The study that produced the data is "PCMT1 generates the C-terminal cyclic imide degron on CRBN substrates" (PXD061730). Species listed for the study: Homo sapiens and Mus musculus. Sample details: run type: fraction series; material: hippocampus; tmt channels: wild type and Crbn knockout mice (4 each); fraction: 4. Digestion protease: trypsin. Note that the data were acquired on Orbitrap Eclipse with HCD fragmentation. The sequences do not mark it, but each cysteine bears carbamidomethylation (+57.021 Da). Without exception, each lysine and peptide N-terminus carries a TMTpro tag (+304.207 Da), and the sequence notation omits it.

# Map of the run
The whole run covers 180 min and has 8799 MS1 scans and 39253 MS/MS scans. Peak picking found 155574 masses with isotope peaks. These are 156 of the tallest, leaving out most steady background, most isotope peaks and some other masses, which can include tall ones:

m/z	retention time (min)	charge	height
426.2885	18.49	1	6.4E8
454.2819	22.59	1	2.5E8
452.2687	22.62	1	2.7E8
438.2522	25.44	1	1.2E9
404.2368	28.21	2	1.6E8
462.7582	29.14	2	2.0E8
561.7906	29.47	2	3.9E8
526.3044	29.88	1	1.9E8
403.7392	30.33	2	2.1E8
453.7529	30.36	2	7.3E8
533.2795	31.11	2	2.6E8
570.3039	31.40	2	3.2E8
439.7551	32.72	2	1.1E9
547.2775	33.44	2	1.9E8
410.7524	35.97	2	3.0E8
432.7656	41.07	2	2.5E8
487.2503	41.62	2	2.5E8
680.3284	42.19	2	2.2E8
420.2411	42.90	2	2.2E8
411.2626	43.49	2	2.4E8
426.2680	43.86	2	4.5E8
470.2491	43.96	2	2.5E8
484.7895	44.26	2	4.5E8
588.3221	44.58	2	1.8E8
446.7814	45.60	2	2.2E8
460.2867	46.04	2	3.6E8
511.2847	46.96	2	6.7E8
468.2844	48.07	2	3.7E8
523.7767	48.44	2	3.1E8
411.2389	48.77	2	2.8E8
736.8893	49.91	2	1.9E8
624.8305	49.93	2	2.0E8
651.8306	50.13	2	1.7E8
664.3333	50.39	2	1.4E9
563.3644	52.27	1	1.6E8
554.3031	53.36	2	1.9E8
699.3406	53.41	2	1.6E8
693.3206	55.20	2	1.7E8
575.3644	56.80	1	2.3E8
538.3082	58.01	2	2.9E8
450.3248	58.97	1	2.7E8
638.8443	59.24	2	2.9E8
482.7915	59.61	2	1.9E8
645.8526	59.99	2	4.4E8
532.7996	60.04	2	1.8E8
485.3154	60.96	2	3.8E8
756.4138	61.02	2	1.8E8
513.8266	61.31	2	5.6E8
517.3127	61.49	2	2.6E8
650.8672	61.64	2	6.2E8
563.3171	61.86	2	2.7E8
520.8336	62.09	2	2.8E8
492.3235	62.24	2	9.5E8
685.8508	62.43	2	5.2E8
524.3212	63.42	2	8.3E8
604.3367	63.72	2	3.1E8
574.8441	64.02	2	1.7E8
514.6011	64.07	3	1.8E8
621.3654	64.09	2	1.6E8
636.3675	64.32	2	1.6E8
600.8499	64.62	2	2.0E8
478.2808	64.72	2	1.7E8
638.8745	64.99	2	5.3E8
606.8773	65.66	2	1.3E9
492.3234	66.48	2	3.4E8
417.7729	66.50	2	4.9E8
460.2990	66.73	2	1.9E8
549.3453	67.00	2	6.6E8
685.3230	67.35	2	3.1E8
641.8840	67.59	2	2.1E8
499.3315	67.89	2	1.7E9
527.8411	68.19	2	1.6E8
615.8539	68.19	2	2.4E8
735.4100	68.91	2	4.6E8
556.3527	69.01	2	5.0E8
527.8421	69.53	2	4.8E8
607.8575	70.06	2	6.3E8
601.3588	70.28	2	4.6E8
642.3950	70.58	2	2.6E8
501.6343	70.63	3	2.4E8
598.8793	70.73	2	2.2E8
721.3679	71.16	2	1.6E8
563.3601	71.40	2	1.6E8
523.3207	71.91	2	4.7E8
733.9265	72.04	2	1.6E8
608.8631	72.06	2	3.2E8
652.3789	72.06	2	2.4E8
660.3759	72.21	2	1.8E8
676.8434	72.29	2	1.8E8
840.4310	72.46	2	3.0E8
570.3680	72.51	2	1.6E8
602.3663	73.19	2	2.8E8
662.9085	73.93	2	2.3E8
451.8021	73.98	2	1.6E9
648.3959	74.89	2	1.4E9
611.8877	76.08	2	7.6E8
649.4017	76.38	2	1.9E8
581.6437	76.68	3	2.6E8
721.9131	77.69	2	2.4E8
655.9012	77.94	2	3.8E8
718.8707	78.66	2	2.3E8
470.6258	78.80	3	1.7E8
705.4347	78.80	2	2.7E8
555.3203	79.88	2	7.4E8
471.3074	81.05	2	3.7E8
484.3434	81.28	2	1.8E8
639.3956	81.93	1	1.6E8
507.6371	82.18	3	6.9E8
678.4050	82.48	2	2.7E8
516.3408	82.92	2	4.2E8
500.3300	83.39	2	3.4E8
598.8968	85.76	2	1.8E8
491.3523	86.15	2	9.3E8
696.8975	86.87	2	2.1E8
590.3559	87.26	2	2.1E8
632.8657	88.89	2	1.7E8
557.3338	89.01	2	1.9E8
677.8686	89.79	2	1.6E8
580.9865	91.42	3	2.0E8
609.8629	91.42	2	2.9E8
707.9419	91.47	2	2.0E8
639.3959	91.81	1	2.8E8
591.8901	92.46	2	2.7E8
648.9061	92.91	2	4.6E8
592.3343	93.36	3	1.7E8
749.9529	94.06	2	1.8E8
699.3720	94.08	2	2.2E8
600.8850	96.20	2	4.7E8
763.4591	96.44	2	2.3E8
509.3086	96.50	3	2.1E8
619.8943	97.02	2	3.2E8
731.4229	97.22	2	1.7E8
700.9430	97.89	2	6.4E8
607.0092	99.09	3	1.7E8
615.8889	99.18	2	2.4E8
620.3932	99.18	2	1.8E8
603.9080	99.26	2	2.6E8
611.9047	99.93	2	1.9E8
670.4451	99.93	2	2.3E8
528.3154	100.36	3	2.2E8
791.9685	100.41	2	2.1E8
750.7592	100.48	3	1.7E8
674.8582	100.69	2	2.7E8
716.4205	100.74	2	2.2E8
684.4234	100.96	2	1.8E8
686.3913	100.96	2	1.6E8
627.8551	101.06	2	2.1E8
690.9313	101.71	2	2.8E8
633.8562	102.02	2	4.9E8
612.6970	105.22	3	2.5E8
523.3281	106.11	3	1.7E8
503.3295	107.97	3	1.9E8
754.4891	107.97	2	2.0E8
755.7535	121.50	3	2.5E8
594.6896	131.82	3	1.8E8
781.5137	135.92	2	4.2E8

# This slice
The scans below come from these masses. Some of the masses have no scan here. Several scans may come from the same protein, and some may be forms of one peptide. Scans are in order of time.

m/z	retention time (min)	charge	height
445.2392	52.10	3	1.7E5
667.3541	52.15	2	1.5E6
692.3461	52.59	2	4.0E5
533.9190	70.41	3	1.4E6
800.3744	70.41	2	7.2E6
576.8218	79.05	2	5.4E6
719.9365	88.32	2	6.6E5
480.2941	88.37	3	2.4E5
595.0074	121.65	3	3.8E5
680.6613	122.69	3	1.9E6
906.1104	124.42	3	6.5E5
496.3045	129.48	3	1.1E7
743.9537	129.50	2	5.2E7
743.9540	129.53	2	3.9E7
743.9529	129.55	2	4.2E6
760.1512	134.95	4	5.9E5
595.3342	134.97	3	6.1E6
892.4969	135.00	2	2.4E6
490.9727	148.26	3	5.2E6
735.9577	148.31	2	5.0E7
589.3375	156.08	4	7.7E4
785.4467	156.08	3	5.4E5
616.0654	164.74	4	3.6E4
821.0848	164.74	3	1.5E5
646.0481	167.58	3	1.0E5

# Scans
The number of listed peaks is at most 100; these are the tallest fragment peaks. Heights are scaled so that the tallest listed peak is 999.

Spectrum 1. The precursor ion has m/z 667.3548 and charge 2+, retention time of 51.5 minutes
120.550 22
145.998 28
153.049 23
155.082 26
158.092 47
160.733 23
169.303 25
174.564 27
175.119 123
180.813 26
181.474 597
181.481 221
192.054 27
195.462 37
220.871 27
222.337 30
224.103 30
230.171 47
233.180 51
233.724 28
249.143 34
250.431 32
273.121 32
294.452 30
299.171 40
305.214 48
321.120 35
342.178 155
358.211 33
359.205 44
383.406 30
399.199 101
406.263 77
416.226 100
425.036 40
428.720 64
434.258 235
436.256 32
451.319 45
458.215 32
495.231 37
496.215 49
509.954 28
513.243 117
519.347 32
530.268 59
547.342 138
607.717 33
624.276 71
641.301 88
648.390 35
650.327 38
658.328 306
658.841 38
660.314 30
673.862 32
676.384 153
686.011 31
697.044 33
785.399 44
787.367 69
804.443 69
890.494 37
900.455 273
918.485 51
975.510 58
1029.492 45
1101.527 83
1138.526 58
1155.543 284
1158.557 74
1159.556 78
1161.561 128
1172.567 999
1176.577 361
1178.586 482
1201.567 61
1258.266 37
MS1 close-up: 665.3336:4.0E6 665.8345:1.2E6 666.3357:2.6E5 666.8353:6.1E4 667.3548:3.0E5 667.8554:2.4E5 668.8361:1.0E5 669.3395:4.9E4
Matched peaks:
175.119 y1 +R
359.205 y3 +PS
416.226 y4 +G
530.268 y5 +N
658.328 y6 +Q
787.367 y7 +E
900.455 y8 +I
434.258 b1 +E
547.342 b2 +I
676.384 b3 +E
804.443 b4 +Q
918.485 b5 +N
975.510 b6 +G
158.092 y1-NH3
342.178 y3-NH3
399.199 y4-NH3
513.243 y5-NH3
641.301 y6-NH3
406.263 a1
519.347 a2
648.390 a3
890.494 a5
658.841 p-NH3²⁺
305.214 whole tag
Candidate peptides: {"EIEQNGPSR": "confident, 99%"}

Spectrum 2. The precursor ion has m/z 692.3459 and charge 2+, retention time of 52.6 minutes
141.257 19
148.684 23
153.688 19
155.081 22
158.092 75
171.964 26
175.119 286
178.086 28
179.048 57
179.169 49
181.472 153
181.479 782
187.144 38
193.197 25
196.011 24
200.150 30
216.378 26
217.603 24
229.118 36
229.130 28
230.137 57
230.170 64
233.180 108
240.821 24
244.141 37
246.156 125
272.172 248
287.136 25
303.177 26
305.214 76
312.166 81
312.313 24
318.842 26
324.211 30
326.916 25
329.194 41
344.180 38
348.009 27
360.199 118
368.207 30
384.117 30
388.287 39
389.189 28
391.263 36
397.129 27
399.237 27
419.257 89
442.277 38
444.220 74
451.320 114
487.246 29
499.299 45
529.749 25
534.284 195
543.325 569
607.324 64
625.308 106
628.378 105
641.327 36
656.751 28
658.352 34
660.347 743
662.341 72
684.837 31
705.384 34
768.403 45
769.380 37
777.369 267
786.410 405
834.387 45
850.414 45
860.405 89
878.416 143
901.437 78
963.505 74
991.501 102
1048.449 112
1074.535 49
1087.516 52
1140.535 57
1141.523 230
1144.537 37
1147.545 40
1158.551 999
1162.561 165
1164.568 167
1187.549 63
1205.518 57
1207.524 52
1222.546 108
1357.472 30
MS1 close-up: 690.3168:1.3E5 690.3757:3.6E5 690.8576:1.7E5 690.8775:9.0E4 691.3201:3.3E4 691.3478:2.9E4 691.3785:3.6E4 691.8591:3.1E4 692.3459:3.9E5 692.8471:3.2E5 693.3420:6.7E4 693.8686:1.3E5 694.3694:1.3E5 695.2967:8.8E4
Matched peaks:
175.119 y1 +R
246.156 y2 +A
607.324 y5 +TLM[+15.9949]
850.414 y7 +QD
419.257 b1 +N
534.284 b2 +D
662.341 b3 +Q
777.369 b4 +D
878.416 b5 +T
991.501 b6 +L
158.092 y1-NH3
229.130 y2-NH3
329.194 y3-CH4SO
442.277 y4-CH4SO
543.325 y5-CH4SO
658.352 y6-CH4SO
786.410 y7-CH4SO
901.437 y8-CH4SO
860.405 b5-H2O
1074.535 b7-CH4SO
391.263 a1
963.505 a6
660.347 p-CH4SO²⁺
305.214 whole tag
Candidate peptides: {"NDQDTLM[+15.9949]AR": "confident, 99%"}

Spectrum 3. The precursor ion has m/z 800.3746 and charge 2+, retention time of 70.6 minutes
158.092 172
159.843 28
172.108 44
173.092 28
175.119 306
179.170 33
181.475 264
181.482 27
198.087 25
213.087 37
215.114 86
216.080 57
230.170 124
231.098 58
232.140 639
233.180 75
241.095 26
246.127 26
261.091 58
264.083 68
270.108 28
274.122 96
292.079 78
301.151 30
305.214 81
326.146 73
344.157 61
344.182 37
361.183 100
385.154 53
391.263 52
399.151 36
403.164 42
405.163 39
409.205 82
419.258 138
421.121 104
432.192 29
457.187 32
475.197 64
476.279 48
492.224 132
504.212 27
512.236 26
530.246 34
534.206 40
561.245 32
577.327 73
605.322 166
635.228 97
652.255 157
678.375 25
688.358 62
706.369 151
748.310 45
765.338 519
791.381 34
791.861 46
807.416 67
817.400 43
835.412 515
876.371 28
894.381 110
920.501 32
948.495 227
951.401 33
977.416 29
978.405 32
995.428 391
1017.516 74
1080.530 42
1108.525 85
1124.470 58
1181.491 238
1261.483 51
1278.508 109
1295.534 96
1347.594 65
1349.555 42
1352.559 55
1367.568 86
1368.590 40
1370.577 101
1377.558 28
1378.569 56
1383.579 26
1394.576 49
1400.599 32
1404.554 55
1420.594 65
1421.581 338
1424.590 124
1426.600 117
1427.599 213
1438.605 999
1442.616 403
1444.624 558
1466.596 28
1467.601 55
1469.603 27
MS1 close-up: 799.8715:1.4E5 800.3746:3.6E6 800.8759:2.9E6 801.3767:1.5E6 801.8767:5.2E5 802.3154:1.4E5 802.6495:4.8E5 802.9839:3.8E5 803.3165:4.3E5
Matched peaks:
175.119 y1 +R
232.140 y2 +G
361.183 y3 +E
492.224 y4 +M
652.255 y5 +C
765.338 y6 +L
894.381 y7 +E
995.428 y8 +T
1124.470 y9 +E
1181.491 y10 +G
419.258 b1 +N
476.279 b2 +G
605.322 b3 +E
706.369 b4 +T
835.412 b5 +E
948.495 b6 +L
1108.525 b7 +C
158.092 y1-NH3
215.114 y2-NH3
344.157 y3-NH3
475.197 y4-NH3
635.228 y5-NH3
748.310 y6-NH3
876.371 y7-H2O
977.416 y8-H2O
978.405 y8-NH3
688.358 b4-H2O
817.400 b5-H2O
391.263 a1
577.327 a3
678.375 a4
807.416 a5
920.501 a6
1080.530 a7
791.861 p-NH3²⁺
213.087 int. ET-H2O
231.098 int. ET
246.127 int. LC-CO
261.091 int. ME
264.083 int. CM-CO
274.122 int. LC
292.079 int. CM
344.182 int. TEL
385.154 int. ELC-H2O
403.164 int. ELC
405.163 int. LCM
421.121 int. CME
504.212 int. TELC
534.206 int. ELCM
305.214 whole tag
Candidate peptides: {"NGETELCMEGR": "confident, 99%"}

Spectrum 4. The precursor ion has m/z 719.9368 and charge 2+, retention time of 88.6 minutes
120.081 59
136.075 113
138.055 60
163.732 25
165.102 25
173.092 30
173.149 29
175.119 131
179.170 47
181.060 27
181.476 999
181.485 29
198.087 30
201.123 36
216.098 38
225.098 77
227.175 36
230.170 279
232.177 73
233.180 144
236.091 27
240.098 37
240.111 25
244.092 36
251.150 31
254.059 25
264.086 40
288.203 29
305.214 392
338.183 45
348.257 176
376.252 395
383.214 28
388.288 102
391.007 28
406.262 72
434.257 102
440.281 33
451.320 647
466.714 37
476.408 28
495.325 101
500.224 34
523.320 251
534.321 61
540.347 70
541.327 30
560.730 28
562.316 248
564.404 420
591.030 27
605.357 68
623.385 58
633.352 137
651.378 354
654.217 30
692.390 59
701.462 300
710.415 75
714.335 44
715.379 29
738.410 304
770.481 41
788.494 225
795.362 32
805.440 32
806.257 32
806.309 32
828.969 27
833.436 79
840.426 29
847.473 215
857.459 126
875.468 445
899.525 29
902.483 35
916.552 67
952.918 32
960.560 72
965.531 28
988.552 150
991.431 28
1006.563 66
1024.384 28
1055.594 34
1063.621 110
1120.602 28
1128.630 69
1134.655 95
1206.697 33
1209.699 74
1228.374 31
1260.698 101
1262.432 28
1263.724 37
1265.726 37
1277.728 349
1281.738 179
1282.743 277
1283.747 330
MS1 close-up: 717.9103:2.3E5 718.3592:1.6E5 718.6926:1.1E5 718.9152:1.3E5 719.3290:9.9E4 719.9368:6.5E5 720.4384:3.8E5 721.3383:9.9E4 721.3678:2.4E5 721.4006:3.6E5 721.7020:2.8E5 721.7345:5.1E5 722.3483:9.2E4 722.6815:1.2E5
Matched peaks:
451.320 y1 +K
564.404 y2 +L
701.462 y3 +H
788.494 y4 +S
916.552 y5 +Q
1063.621 y6 +F
376.252 b1 +A
523.320 b2 +F
651.378 b3 +Q
738.410 b4 +S
875.468 b5 +H
988.552 b6 +L
770.481 y4-H2O
899.525 y5-NH3
857.459 b5-H2O
348.257 a1
495.325 a2
623.385 a3
710.415 a4
847.473 a5
960.560 a6
338.183 int. SHL
500.224 int. FQSH
120.081 immonium F
305.214 whole tag
Candidate peptides: {"AFQSHLK": "confident, 99%"}

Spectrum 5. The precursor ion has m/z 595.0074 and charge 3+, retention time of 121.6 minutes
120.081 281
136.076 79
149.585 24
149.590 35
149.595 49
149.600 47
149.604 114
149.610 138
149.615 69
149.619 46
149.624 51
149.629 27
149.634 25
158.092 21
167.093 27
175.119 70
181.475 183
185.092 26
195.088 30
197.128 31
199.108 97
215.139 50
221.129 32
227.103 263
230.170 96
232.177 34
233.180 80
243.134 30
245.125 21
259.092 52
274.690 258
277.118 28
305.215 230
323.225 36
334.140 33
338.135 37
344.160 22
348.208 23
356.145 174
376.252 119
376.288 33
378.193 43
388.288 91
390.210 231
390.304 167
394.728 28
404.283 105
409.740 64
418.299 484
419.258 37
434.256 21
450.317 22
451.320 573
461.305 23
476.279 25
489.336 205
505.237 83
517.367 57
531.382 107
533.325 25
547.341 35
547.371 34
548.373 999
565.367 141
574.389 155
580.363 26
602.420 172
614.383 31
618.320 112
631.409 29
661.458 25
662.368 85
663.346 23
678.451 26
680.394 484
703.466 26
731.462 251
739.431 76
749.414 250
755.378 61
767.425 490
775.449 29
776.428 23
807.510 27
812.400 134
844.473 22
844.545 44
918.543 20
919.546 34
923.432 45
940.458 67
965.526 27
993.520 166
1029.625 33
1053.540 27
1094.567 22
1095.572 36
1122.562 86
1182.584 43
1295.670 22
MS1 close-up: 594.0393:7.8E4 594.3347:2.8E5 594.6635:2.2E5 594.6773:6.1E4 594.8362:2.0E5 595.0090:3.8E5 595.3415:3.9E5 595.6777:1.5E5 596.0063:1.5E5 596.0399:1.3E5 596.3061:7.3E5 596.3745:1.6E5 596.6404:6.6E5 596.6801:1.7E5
Matched peaks:
451.320 y1 +K
548.373 y2 +P
274.690 y2²⁺
661.458 y3 +L
919.546 y5 +EE
418.299 b1 +I
565.367 b2 +F
680.394 b3 +D
767.425 b4 +S
993.520 b6 +PE
1122.562 b7 +E
749.414 b4-H2O
390.304 a1
739.431 a4
965.526 a6
1094.567 a7
185.092 int. SP
199.108 int. PE-CO
215.139 int. EL-CO
227.103 int. PE
243.134 int. EL
259.092 int. EE
338.135 int. PEE-H2O
356.145 int. PEE
120.081 immonium F
305.215 whole tag
Candidate peptides: {"IFDSPEELPK": "confident, 99%"}

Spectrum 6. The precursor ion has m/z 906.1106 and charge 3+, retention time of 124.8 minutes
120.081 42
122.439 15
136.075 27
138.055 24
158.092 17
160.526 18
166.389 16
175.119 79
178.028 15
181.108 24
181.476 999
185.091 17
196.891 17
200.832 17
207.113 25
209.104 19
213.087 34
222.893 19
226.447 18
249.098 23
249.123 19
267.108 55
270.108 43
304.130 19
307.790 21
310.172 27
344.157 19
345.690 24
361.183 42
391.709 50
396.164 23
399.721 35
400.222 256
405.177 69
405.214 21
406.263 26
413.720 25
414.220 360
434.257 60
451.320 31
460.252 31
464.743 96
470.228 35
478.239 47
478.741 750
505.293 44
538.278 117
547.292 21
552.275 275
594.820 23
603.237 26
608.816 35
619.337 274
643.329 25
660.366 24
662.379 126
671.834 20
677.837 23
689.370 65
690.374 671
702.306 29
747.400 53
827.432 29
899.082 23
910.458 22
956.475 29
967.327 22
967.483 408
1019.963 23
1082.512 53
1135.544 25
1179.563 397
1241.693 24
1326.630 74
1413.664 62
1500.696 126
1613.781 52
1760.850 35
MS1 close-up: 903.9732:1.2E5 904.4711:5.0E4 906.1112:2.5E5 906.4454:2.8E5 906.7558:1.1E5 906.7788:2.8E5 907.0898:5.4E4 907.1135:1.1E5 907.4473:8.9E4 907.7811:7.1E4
Matched peaks:
175.119 y1 +R
361.183 y3 +GE
460.252 y4 +V
660.366 y6 +TV
747.400 y7 +S
910.458 y8 +Y
967.483 y9 +G
1082.512 y10 +D
1179.563 y11 +P
1326.630 y12 +F
1413.664 y13 +S
1500.696 y14 +S
1613.781 y15 +I
1760.850 y16 +F
434.257 b1 +E
505.293 b2 +A
619.337 b3 +N
690.374 b4 +A
827.432 b5 +H
414.220 b5²⁺
956.475 b6 +E
478.741 b6²⁺
552.275 b7²⁺ +F
608.816 b8²⁺ +I
158.092 y1-NH3
344.157 y3-NH3
405.214 b5-H2O²⁺
470.228 b6-NH3²⁺
406.263 a1
662.379 a4
181.108 int. AH-CO
185.091 int. PD-CO
209.104 int. AH
213.087 int. PD
249.098 int. HE-H2O
267.108 int. HE
270.108 int. PDG
120.081 immonium F
136.075 immonium Y
Candidate peptides: {"EANAHEFISSFPDGYSTVVGER": "confident, 99%"}

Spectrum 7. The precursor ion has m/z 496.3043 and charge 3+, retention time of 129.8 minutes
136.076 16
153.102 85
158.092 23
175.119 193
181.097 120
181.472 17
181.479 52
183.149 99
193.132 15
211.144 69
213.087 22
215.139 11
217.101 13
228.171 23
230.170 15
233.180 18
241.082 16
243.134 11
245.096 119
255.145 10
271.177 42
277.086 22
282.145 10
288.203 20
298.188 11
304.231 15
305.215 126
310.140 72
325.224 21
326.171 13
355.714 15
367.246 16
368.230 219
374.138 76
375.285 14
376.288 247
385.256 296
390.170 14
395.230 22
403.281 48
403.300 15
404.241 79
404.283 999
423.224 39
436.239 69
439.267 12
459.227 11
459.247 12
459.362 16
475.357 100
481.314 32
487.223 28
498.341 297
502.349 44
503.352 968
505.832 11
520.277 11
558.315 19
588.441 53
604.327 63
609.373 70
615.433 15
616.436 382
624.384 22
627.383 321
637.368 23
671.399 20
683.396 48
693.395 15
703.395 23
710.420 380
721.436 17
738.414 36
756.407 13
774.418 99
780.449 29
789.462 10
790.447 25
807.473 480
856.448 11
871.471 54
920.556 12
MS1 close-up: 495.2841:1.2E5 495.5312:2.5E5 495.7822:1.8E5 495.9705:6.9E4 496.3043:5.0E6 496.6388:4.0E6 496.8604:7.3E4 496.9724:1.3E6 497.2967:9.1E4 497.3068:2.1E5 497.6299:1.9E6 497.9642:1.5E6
Matched peaks:
175.119 y1 +R
288.203 y2 +I
385.256 y3 +P
193.132 y3²⁺
498.341 y4 +L
627.383 y5 +E
774.418 y6 +M[+15.9949]
871.471 y7 +P
436.239 y7²⁺
404.283 b1 +V
503.352 b2 +V
616.436 b3 +L
158.092 y1-NH3
271.177 y2-NH3
367.246 y3-H2O
368.230 y3-NH3
481.314 y4-NH3
609.373 y5-H2O
710.420 y6-CH4SO
756.407 y6-H2O
807.473 y7-CH4SO
404.241 y7-CH4SO²⁺
920.556 y8-CH4SO
376.288 a1
475.357 a2
588.441 a3
183.149 int. LP-CO
211.144 int. LP
215.139 int. EL-CO
217.101 int. PM[+15.9949]-CO
243.134 int. EL
245.096 int. PM[+15.9949]
277.086 int. M[+15.9949]E
374.138 int. PM[+15.9949]E
390.170 int. M[+15.9949]EL
487.223 int. LPM[+15.9949]E
305.215 whole tag
Candidate peptides: {"VVLPM[+15.9949]ELPIR": "confident, 99%"}

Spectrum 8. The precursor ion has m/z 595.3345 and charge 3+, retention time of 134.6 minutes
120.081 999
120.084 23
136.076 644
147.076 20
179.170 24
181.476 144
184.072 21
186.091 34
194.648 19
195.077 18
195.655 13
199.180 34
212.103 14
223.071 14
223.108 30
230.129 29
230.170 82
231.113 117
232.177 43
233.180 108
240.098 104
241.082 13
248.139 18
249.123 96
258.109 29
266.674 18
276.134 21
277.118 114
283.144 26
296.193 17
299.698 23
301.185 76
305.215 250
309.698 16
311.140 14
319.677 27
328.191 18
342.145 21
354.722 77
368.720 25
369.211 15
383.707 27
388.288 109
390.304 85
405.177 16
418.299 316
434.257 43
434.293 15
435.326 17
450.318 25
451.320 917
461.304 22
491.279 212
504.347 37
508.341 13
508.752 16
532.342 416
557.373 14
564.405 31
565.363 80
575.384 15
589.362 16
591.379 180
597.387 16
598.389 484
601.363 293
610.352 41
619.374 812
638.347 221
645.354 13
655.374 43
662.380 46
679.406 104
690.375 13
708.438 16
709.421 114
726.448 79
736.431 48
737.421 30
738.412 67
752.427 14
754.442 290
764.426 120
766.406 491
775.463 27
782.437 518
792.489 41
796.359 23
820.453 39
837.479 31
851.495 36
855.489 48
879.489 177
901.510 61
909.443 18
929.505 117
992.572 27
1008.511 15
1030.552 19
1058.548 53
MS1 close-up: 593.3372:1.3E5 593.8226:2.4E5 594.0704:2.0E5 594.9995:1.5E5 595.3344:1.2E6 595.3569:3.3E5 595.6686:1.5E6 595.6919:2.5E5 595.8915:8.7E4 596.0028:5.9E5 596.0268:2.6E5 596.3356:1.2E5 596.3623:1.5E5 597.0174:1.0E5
Matched peaks:
451.320 y1 +K
598.389 y2 +F
299.698 y2²⁺
726.448 y3 +Q
855.489 y4 +E
418.299 b1 +L
532.342 b2 +N
619.374 b3 +S
782.437 b4 +Y
929.505 b5 +F
1058.548 b6 +E
434.293 y1-NH3
708.438 y3-H2O
709.421 y3-NH3
837.479 y4-H2O
601.363 b3-H2O
764.426 b4-H2O
390.304 a1
504.347 a2
591.379 a3
754.442 a4
901.510 a5
1030.552 a6
240.098 int. EQ-H2O
248.139 int. QF-CO
249.123 int. FE-CO
258.109 int. EQ
276.134 int. QF
277.118 int. FE
283.144 int. YF-CO
311.140 int. YF
405.177 int. FEQ
120.081 immonium F
136.076 immonium Y
305.215 whole tag
Candidate peptides: {"LNSYFEQFK": "confident, 99%"}

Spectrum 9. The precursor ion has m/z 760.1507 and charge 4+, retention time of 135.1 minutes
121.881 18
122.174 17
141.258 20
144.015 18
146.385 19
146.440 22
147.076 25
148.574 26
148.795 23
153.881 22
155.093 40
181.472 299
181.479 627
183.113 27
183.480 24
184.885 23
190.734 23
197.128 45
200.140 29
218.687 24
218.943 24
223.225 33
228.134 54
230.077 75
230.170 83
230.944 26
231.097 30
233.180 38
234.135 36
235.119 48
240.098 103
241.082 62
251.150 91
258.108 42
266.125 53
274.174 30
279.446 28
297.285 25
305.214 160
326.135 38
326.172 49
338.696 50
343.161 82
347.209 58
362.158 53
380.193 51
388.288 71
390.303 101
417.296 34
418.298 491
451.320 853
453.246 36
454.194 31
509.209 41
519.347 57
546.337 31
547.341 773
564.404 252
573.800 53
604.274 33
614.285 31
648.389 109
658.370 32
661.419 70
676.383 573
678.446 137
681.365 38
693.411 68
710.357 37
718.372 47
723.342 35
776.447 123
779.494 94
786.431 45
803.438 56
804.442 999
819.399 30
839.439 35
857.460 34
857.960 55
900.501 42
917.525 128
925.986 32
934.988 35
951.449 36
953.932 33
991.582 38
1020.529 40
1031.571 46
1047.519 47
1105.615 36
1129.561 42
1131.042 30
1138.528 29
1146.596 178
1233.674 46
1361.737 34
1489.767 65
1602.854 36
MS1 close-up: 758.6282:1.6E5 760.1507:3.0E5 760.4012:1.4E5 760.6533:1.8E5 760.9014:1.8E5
Matched peaks:
451.320 y1 +K
564.404 y2 +L
678.446 y3 +N
779.494 y4 +T
418.298 b1 +L
547.341 b2 +E
676.383 b3 +E
804.442 b4 +Q
917.525 b5 +L
1031.571 b6 +N
1146.596 b7 +D
1489.767 b10 +LTE
1602.854 b11 +L
661.419 y3-NH3
1105.615 y7-CH4SO
1233.674 y8-CH4SO
658.370 b3-H2O
786.431 b4-H2O
900.501 b5-NH3
1047.519 b15-NH3²⁺
390.303 a1
519.347 a2
648.389 a3
776.447 a4
200.140 int. LN-CO
228.134 int. LN
230.077 int. ND
231.097 int. TE
240.098 int. EQ-H2O
251.150 int. LH
258.108 int. EQ
266.125 int. HQ
343.161 int. LND
380.193 int. ELH
509.209 int. HQNE
305.214 whole tag
Candidate peptides: {"LEEQLNDLTELHQNEM[+15.9949]TNLK as its M+1 isotope": "fairly confident, 95%"}

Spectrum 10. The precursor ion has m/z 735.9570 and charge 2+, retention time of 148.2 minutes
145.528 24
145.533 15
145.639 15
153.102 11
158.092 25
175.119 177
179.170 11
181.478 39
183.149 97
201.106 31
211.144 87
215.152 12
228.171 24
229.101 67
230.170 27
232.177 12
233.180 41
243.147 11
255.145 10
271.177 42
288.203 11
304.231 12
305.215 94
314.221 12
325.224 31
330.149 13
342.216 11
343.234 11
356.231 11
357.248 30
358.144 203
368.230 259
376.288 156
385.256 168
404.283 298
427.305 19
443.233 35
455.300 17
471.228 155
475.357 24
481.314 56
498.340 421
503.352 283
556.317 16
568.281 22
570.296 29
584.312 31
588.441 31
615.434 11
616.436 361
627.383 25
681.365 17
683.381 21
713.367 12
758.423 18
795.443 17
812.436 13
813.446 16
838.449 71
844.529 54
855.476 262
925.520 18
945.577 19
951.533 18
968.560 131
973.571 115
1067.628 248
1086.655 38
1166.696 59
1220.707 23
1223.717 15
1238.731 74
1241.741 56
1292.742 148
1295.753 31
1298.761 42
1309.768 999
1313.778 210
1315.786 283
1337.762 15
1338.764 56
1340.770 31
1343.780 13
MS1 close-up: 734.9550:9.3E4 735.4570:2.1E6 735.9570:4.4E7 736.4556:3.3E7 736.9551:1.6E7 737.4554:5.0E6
Relative to scan 7, the neutral mass is about 15.99 Da lighter. The peaks in common include that scan's b1, b2, b3, y1, y2, y3, y4 and y5. Moved by the same mass: that scan's y6 to 758.423, y7 to 855.476.
Matched peaks:
175.119 y1 +R
288.203 y2 +I
385.256 y3 +P
498.340 y4 +L
627.383 y5 +E
758.423 y6 +M
855.476 y7 +P
968.560 y8 +L
1067.628 y9 +V
404.283 b1 +V
503.352 b2 +V
616.436 b3 +L
844.529 b5 +PM
973.571 b6 +E
1086.655 b7 +L
158.092 y1-NH3
271.177 y2-NH3
368.230 y3-NH3
481.314 y4-NH3
838.449 y7-NH3
951.533 y8-NH3
376.288 a1
475.357 a2
588.441 a3
945.577 a6
183.149 int. LP-CO
201.106 int. PM-CO
211.144 int. LP
229.101 int. PM
358.144 int. PME
471.228 int. LPME
568.281 int. PMELP
681.365 int. PMELPI
305.215 whole tag
Candidate peptides: {"VVLPMELPIR": "confident, 99%"}

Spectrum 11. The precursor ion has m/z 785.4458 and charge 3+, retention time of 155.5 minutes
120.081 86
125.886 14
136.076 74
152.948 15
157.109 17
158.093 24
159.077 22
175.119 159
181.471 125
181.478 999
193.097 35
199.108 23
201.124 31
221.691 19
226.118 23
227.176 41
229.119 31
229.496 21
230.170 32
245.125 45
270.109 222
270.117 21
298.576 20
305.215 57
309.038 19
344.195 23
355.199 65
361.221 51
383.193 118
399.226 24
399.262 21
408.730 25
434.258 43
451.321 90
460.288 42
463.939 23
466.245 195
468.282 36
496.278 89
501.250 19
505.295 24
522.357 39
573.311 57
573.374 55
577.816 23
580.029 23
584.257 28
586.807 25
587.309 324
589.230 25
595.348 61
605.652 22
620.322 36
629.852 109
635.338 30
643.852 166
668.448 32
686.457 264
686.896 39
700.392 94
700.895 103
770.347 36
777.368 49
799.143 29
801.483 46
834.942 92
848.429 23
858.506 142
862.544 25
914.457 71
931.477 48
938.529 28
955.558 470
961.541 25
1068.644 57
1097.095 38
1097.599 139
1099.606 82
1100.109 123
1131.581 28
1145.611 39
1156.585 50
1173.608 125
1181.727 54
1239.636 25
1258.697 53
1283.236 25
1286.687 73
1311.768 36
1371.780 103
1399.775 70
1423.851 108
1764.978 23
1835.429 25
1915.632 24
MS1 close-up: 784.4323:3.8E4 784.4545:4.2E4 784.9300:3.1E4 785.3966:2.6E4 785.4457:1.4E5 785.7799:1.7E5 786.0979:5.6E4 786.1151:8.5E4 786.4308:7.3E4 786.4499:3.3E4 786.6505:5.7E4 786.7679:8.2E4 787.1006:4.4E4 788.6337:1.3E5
Matched peaks:
175.119 y1 +R
361.221 y3 +VS
460.288 y4 +V
573.374 y5 +L
686.457 y6 +L
801.483 y7 +D
858.506 y8 +G
955.558 y9 +P
1068.644 y10 +L
1181.727 y11 +L
1423.851 y13 +LE
1764.978 y16 +PED
434.258 b1 +E
408.730 b4²⁺ +RPE
931.477 b5 +D
466.245 b5²⁺
1173.608 b7 +LE
587.309 b7²⁺
1286.687 b8 +L
643.852 b8²⁺
1399.775 b9 +L
700.392 b9²⁺
834.942 b12²⁺ +PGD
157.109 y1-H2O
158.093 y1-NH3
245.125 y2-NH3
344.195 y3-NH3
668.448 y6-H2O
938.529 y9-NH3
914.457 b5-NH3
1156.585 b7-NH3
635.338 b8-NH3²⁺
1145.611 a7
1258.697 a8
1371.780 a9
201.124 int. DL-CO
227.176 int. LL
229.119 int. DL
270.109 int. PGD
383.193 int. LPGD
399.226 int. GDLL
399.262 int. LVVS
496.278 int. PGDLL
584.257 int. PEDLE
595.348 int. PGDLLV
305.215 whole tag
700.895 b9²⁺ 13C
Candidate peptides: {"ERPEDLELLPGDLLVVSR": "confident, 99%"}

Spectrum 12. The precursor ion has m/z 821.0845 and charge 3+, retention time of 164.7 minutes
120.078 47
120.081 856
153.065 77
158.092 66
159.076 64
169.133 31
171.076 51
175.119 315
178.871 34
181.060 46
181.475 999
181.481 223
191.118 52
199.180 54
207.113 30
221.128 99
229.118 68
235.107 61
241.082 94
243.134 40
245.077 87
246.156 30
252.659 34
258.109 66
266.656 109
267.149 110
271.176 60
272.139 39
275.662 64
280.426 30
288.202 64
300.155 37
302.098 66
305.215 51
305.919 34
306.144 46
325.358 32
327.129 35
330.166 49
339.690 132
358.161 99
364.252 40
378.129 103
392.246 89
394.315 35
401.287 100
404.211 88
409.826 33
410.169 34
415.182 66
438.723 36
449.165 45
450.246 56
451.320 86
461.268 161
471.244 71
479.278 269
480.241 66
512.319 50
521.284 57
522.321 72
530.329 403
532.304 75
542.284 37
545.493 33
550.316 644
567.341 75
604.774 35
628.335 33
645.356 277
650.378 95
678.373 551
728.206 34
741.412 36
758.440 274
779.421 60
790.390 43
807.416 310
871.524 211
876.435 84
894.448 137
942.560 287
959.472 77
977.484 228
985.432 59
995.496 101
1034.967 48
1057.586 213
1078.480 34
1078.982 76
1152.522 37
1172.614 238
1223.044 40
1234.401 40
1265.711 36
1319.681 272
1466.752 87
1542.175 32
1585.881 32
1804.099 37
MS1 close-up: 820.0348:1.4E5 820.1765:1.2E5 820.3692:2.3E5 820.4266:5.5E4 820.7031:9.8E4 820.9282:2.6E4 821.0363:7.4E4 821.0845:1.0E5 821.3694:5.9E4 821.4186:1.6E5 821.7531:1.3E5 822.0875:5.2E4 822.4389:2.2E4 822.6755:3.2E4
Matched peaks:
175.119 y1 +R
288.202 y2 +L
401.287 y3 +L
530.329 y4 +E
645.356 y5 +D
758.440 y6 +I
871.524 y7 +L
942.560 y8 +A
1057.586 y9 +D
1172.614 y10 +D
1319.681 y11 +F
1466.752 y12 +F
392.246 b1 +S
479.278 b2 +S
550.316 b3 +A
678.373 b4 +Q
807.416 b5 +E
894.448 b6 +S
995.496 b7 +T
158.092 y1-NH3
271.176 y2-NH3
512.319 y4-H2O
628.335 y5-NH3
741.412 y6-NH3
461.268 b2-H2O
532.304 b3-H2O
790.390 b5-NH3
876.435 b6-H2O
977.484 b7-H2O
364.252 a1
522.321 a3
650.378 a4
779.421 a5
159.076 int. SA
229.118 int. ID
243.134 int. EL
245.077 int. DE
258.109 int. QE
300.155 int. DAL
302.098 int. DDA
358.161 int. IDE
378.129 int. FDD
410.169 int. FFD
415.182 int. DDAL
449.165 int. FDDA
471.244 int. LIDE
120.081 immonium F
305.215 whole tag
Candidate peptides: {"SSAQESTFFDDALIDELLR": "confident, 99%"}

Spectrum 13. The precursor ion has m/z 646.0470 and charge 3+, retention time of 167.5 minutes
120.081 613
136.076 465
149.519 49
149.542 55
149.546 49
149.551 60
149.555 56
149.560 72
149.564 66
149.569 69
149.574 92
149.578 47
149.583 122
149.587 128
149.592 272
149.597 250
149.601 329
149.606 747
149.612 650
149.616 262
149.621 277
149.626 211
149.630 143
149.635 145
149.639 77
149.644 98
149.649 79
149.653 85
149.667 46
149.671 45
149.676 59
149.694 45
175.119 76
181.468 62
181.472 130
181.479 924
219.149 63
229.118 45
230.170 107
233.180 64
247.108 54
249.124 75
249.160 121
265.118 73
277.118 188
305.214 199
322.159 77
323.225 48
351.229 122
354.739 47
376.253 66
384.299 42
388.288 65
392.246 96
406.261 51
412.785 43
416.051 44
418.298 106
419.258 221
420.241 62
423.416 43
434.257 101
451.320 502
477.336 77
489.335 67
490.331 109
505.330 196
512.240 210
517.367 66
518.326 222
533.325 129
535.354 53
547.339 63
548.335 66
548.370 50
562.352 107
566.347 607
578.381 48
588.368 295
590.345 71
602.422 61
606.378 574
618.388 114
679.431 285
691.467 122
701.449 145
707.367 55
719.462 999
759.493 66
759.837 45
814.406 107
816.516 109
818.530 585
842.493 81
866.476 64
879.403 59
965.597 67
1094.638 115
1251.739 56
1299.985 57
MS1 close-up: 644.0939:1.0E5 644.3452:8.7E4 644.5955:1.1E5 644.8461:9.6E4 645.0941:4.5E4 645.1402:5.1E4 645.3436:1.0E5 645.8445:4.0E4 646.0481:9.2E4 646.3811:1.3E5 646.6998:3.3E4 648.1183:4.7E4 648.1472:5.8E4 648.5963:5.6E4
Matched peaks:
451.320 y1 +K
566.347 y2 +D
679.431 y3 +L
842.493 y4 +Y
392.246 b1 +S
505.330 b2 +L
606.378 b3 +T
719.462 b4 +L
818.530 b5 +V
965.597 b6 +F
1094.638 b7 +E
548.335 y2-H2O
588.368 b3-H2O
701.449 b4-H2O
477.336 a2
578.381 a3
691.467 a4
120.081 immonium F
136.076 immonium Y
305.214 whole tag
Candidate peptides: {"SLTLVFEYLDK": "confident, 99%"}

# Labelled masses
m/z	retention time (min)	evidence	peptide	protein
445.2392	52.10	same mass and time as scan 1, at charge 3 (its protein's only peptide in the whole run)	EIEQNGPSR	Tmcc2 (rests on one peptide)
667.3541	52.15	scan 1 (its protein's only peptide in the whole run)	EIEQNGPSR	Tmcc2 (rests on one peptide)
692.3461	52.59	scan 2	NDQDTLM[+15.9949]AR	INPP4A
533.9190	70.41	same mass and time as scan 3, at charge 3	NGETELCMEGR	Ahsa1
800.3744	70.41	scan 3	NGETELCMEGR	Ahsa1
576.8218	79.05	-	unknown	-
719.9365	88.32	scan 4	AFQSHLK	Synj1
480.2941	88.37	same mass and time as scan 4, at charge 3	AFQSHLK	Synj1
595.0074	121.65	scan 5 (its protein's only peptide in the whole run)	IFDSPEELPK	Nup214 (rests on one peptide)
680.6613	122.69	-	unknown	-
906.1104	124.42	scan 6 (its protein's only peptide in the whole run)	EANAHEFISSFPDGYSTVVGER	Abcb8 (rests on one peptide)
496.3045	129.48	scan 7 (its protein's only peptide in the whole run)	VVLPM[+15.9949]ELPIR	Mtco2 (rests on one peptide)
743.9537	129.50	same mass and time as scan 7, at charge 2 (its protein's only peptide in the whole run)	VVLPM[+15.9949]ELPIR	Mtco2 (rests on one peptide)
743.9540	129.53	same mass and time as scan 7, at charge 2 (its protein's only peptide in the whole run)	VVLPM[+15.9949]ELPIR	Mtco2 (rests on one peptide)
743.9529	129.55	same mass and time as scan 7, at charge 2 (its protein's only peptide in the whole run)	VVLPM[+15.9949]ELPIR	Mtco2 (rests on one peptide)
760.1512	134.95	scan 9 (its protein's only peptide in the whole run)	LEEQLNDLTELHQNEM[+15.9949]TNLK as its M+1 isotope	Tmcc2 (rests on one peptide)
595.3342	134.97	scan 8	LNSYFEQFK	INPP4A
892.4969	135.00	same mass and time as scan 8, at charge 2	LNSYFEQFK	INPP4A
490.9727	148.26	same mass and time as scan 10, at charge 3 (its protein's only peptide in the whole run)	VVLPMELPIR	Mtco2 (rests on one peptide)
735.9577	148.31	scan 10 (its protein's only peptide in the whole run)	VVLPMELPIR	Mtco2 (rests on one peptide)
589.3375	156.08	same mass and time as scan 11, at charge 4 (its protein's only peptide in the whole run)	ERPEDLELLPGDLLVVSR	Pik3r2 (rests on one peptide)
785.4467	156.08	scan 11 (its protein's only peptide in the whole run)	ERPEDLELLPGDLLVVSR	Pik3r2 (rests on one peptide)
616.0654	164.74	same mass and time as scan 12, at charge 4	SSAQESTFFDDALIDELLR	Synj1
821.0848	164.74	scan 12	SSAQESTFFDDALIDELLR	Synj1
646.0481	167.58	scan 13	SLTLVFEYLDK	Cdk16 (or a close relative)

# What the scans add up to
- Scans 1 and 9: 2 peptides of Transmembrane and coiled-coil domains protein 2 (Tmcc2, Q80W04). These scans cover residues 360-368 and 562-581 of its 706 residues.
- Scans 2 and 8: 2 peptides of Inositol polyphosphate-4-phosphatase type I A (INPP4A, Q96PE3, Homo sapiens). These scans cover residues 500-508 and 830-838 of its 977 residues.
- Scans 4 and 12: 2 peptides of Synaptojanin-1 (Synj1, Q8CHC4). These scans cover residues 314-320 and 902-920 of its 1574 residues.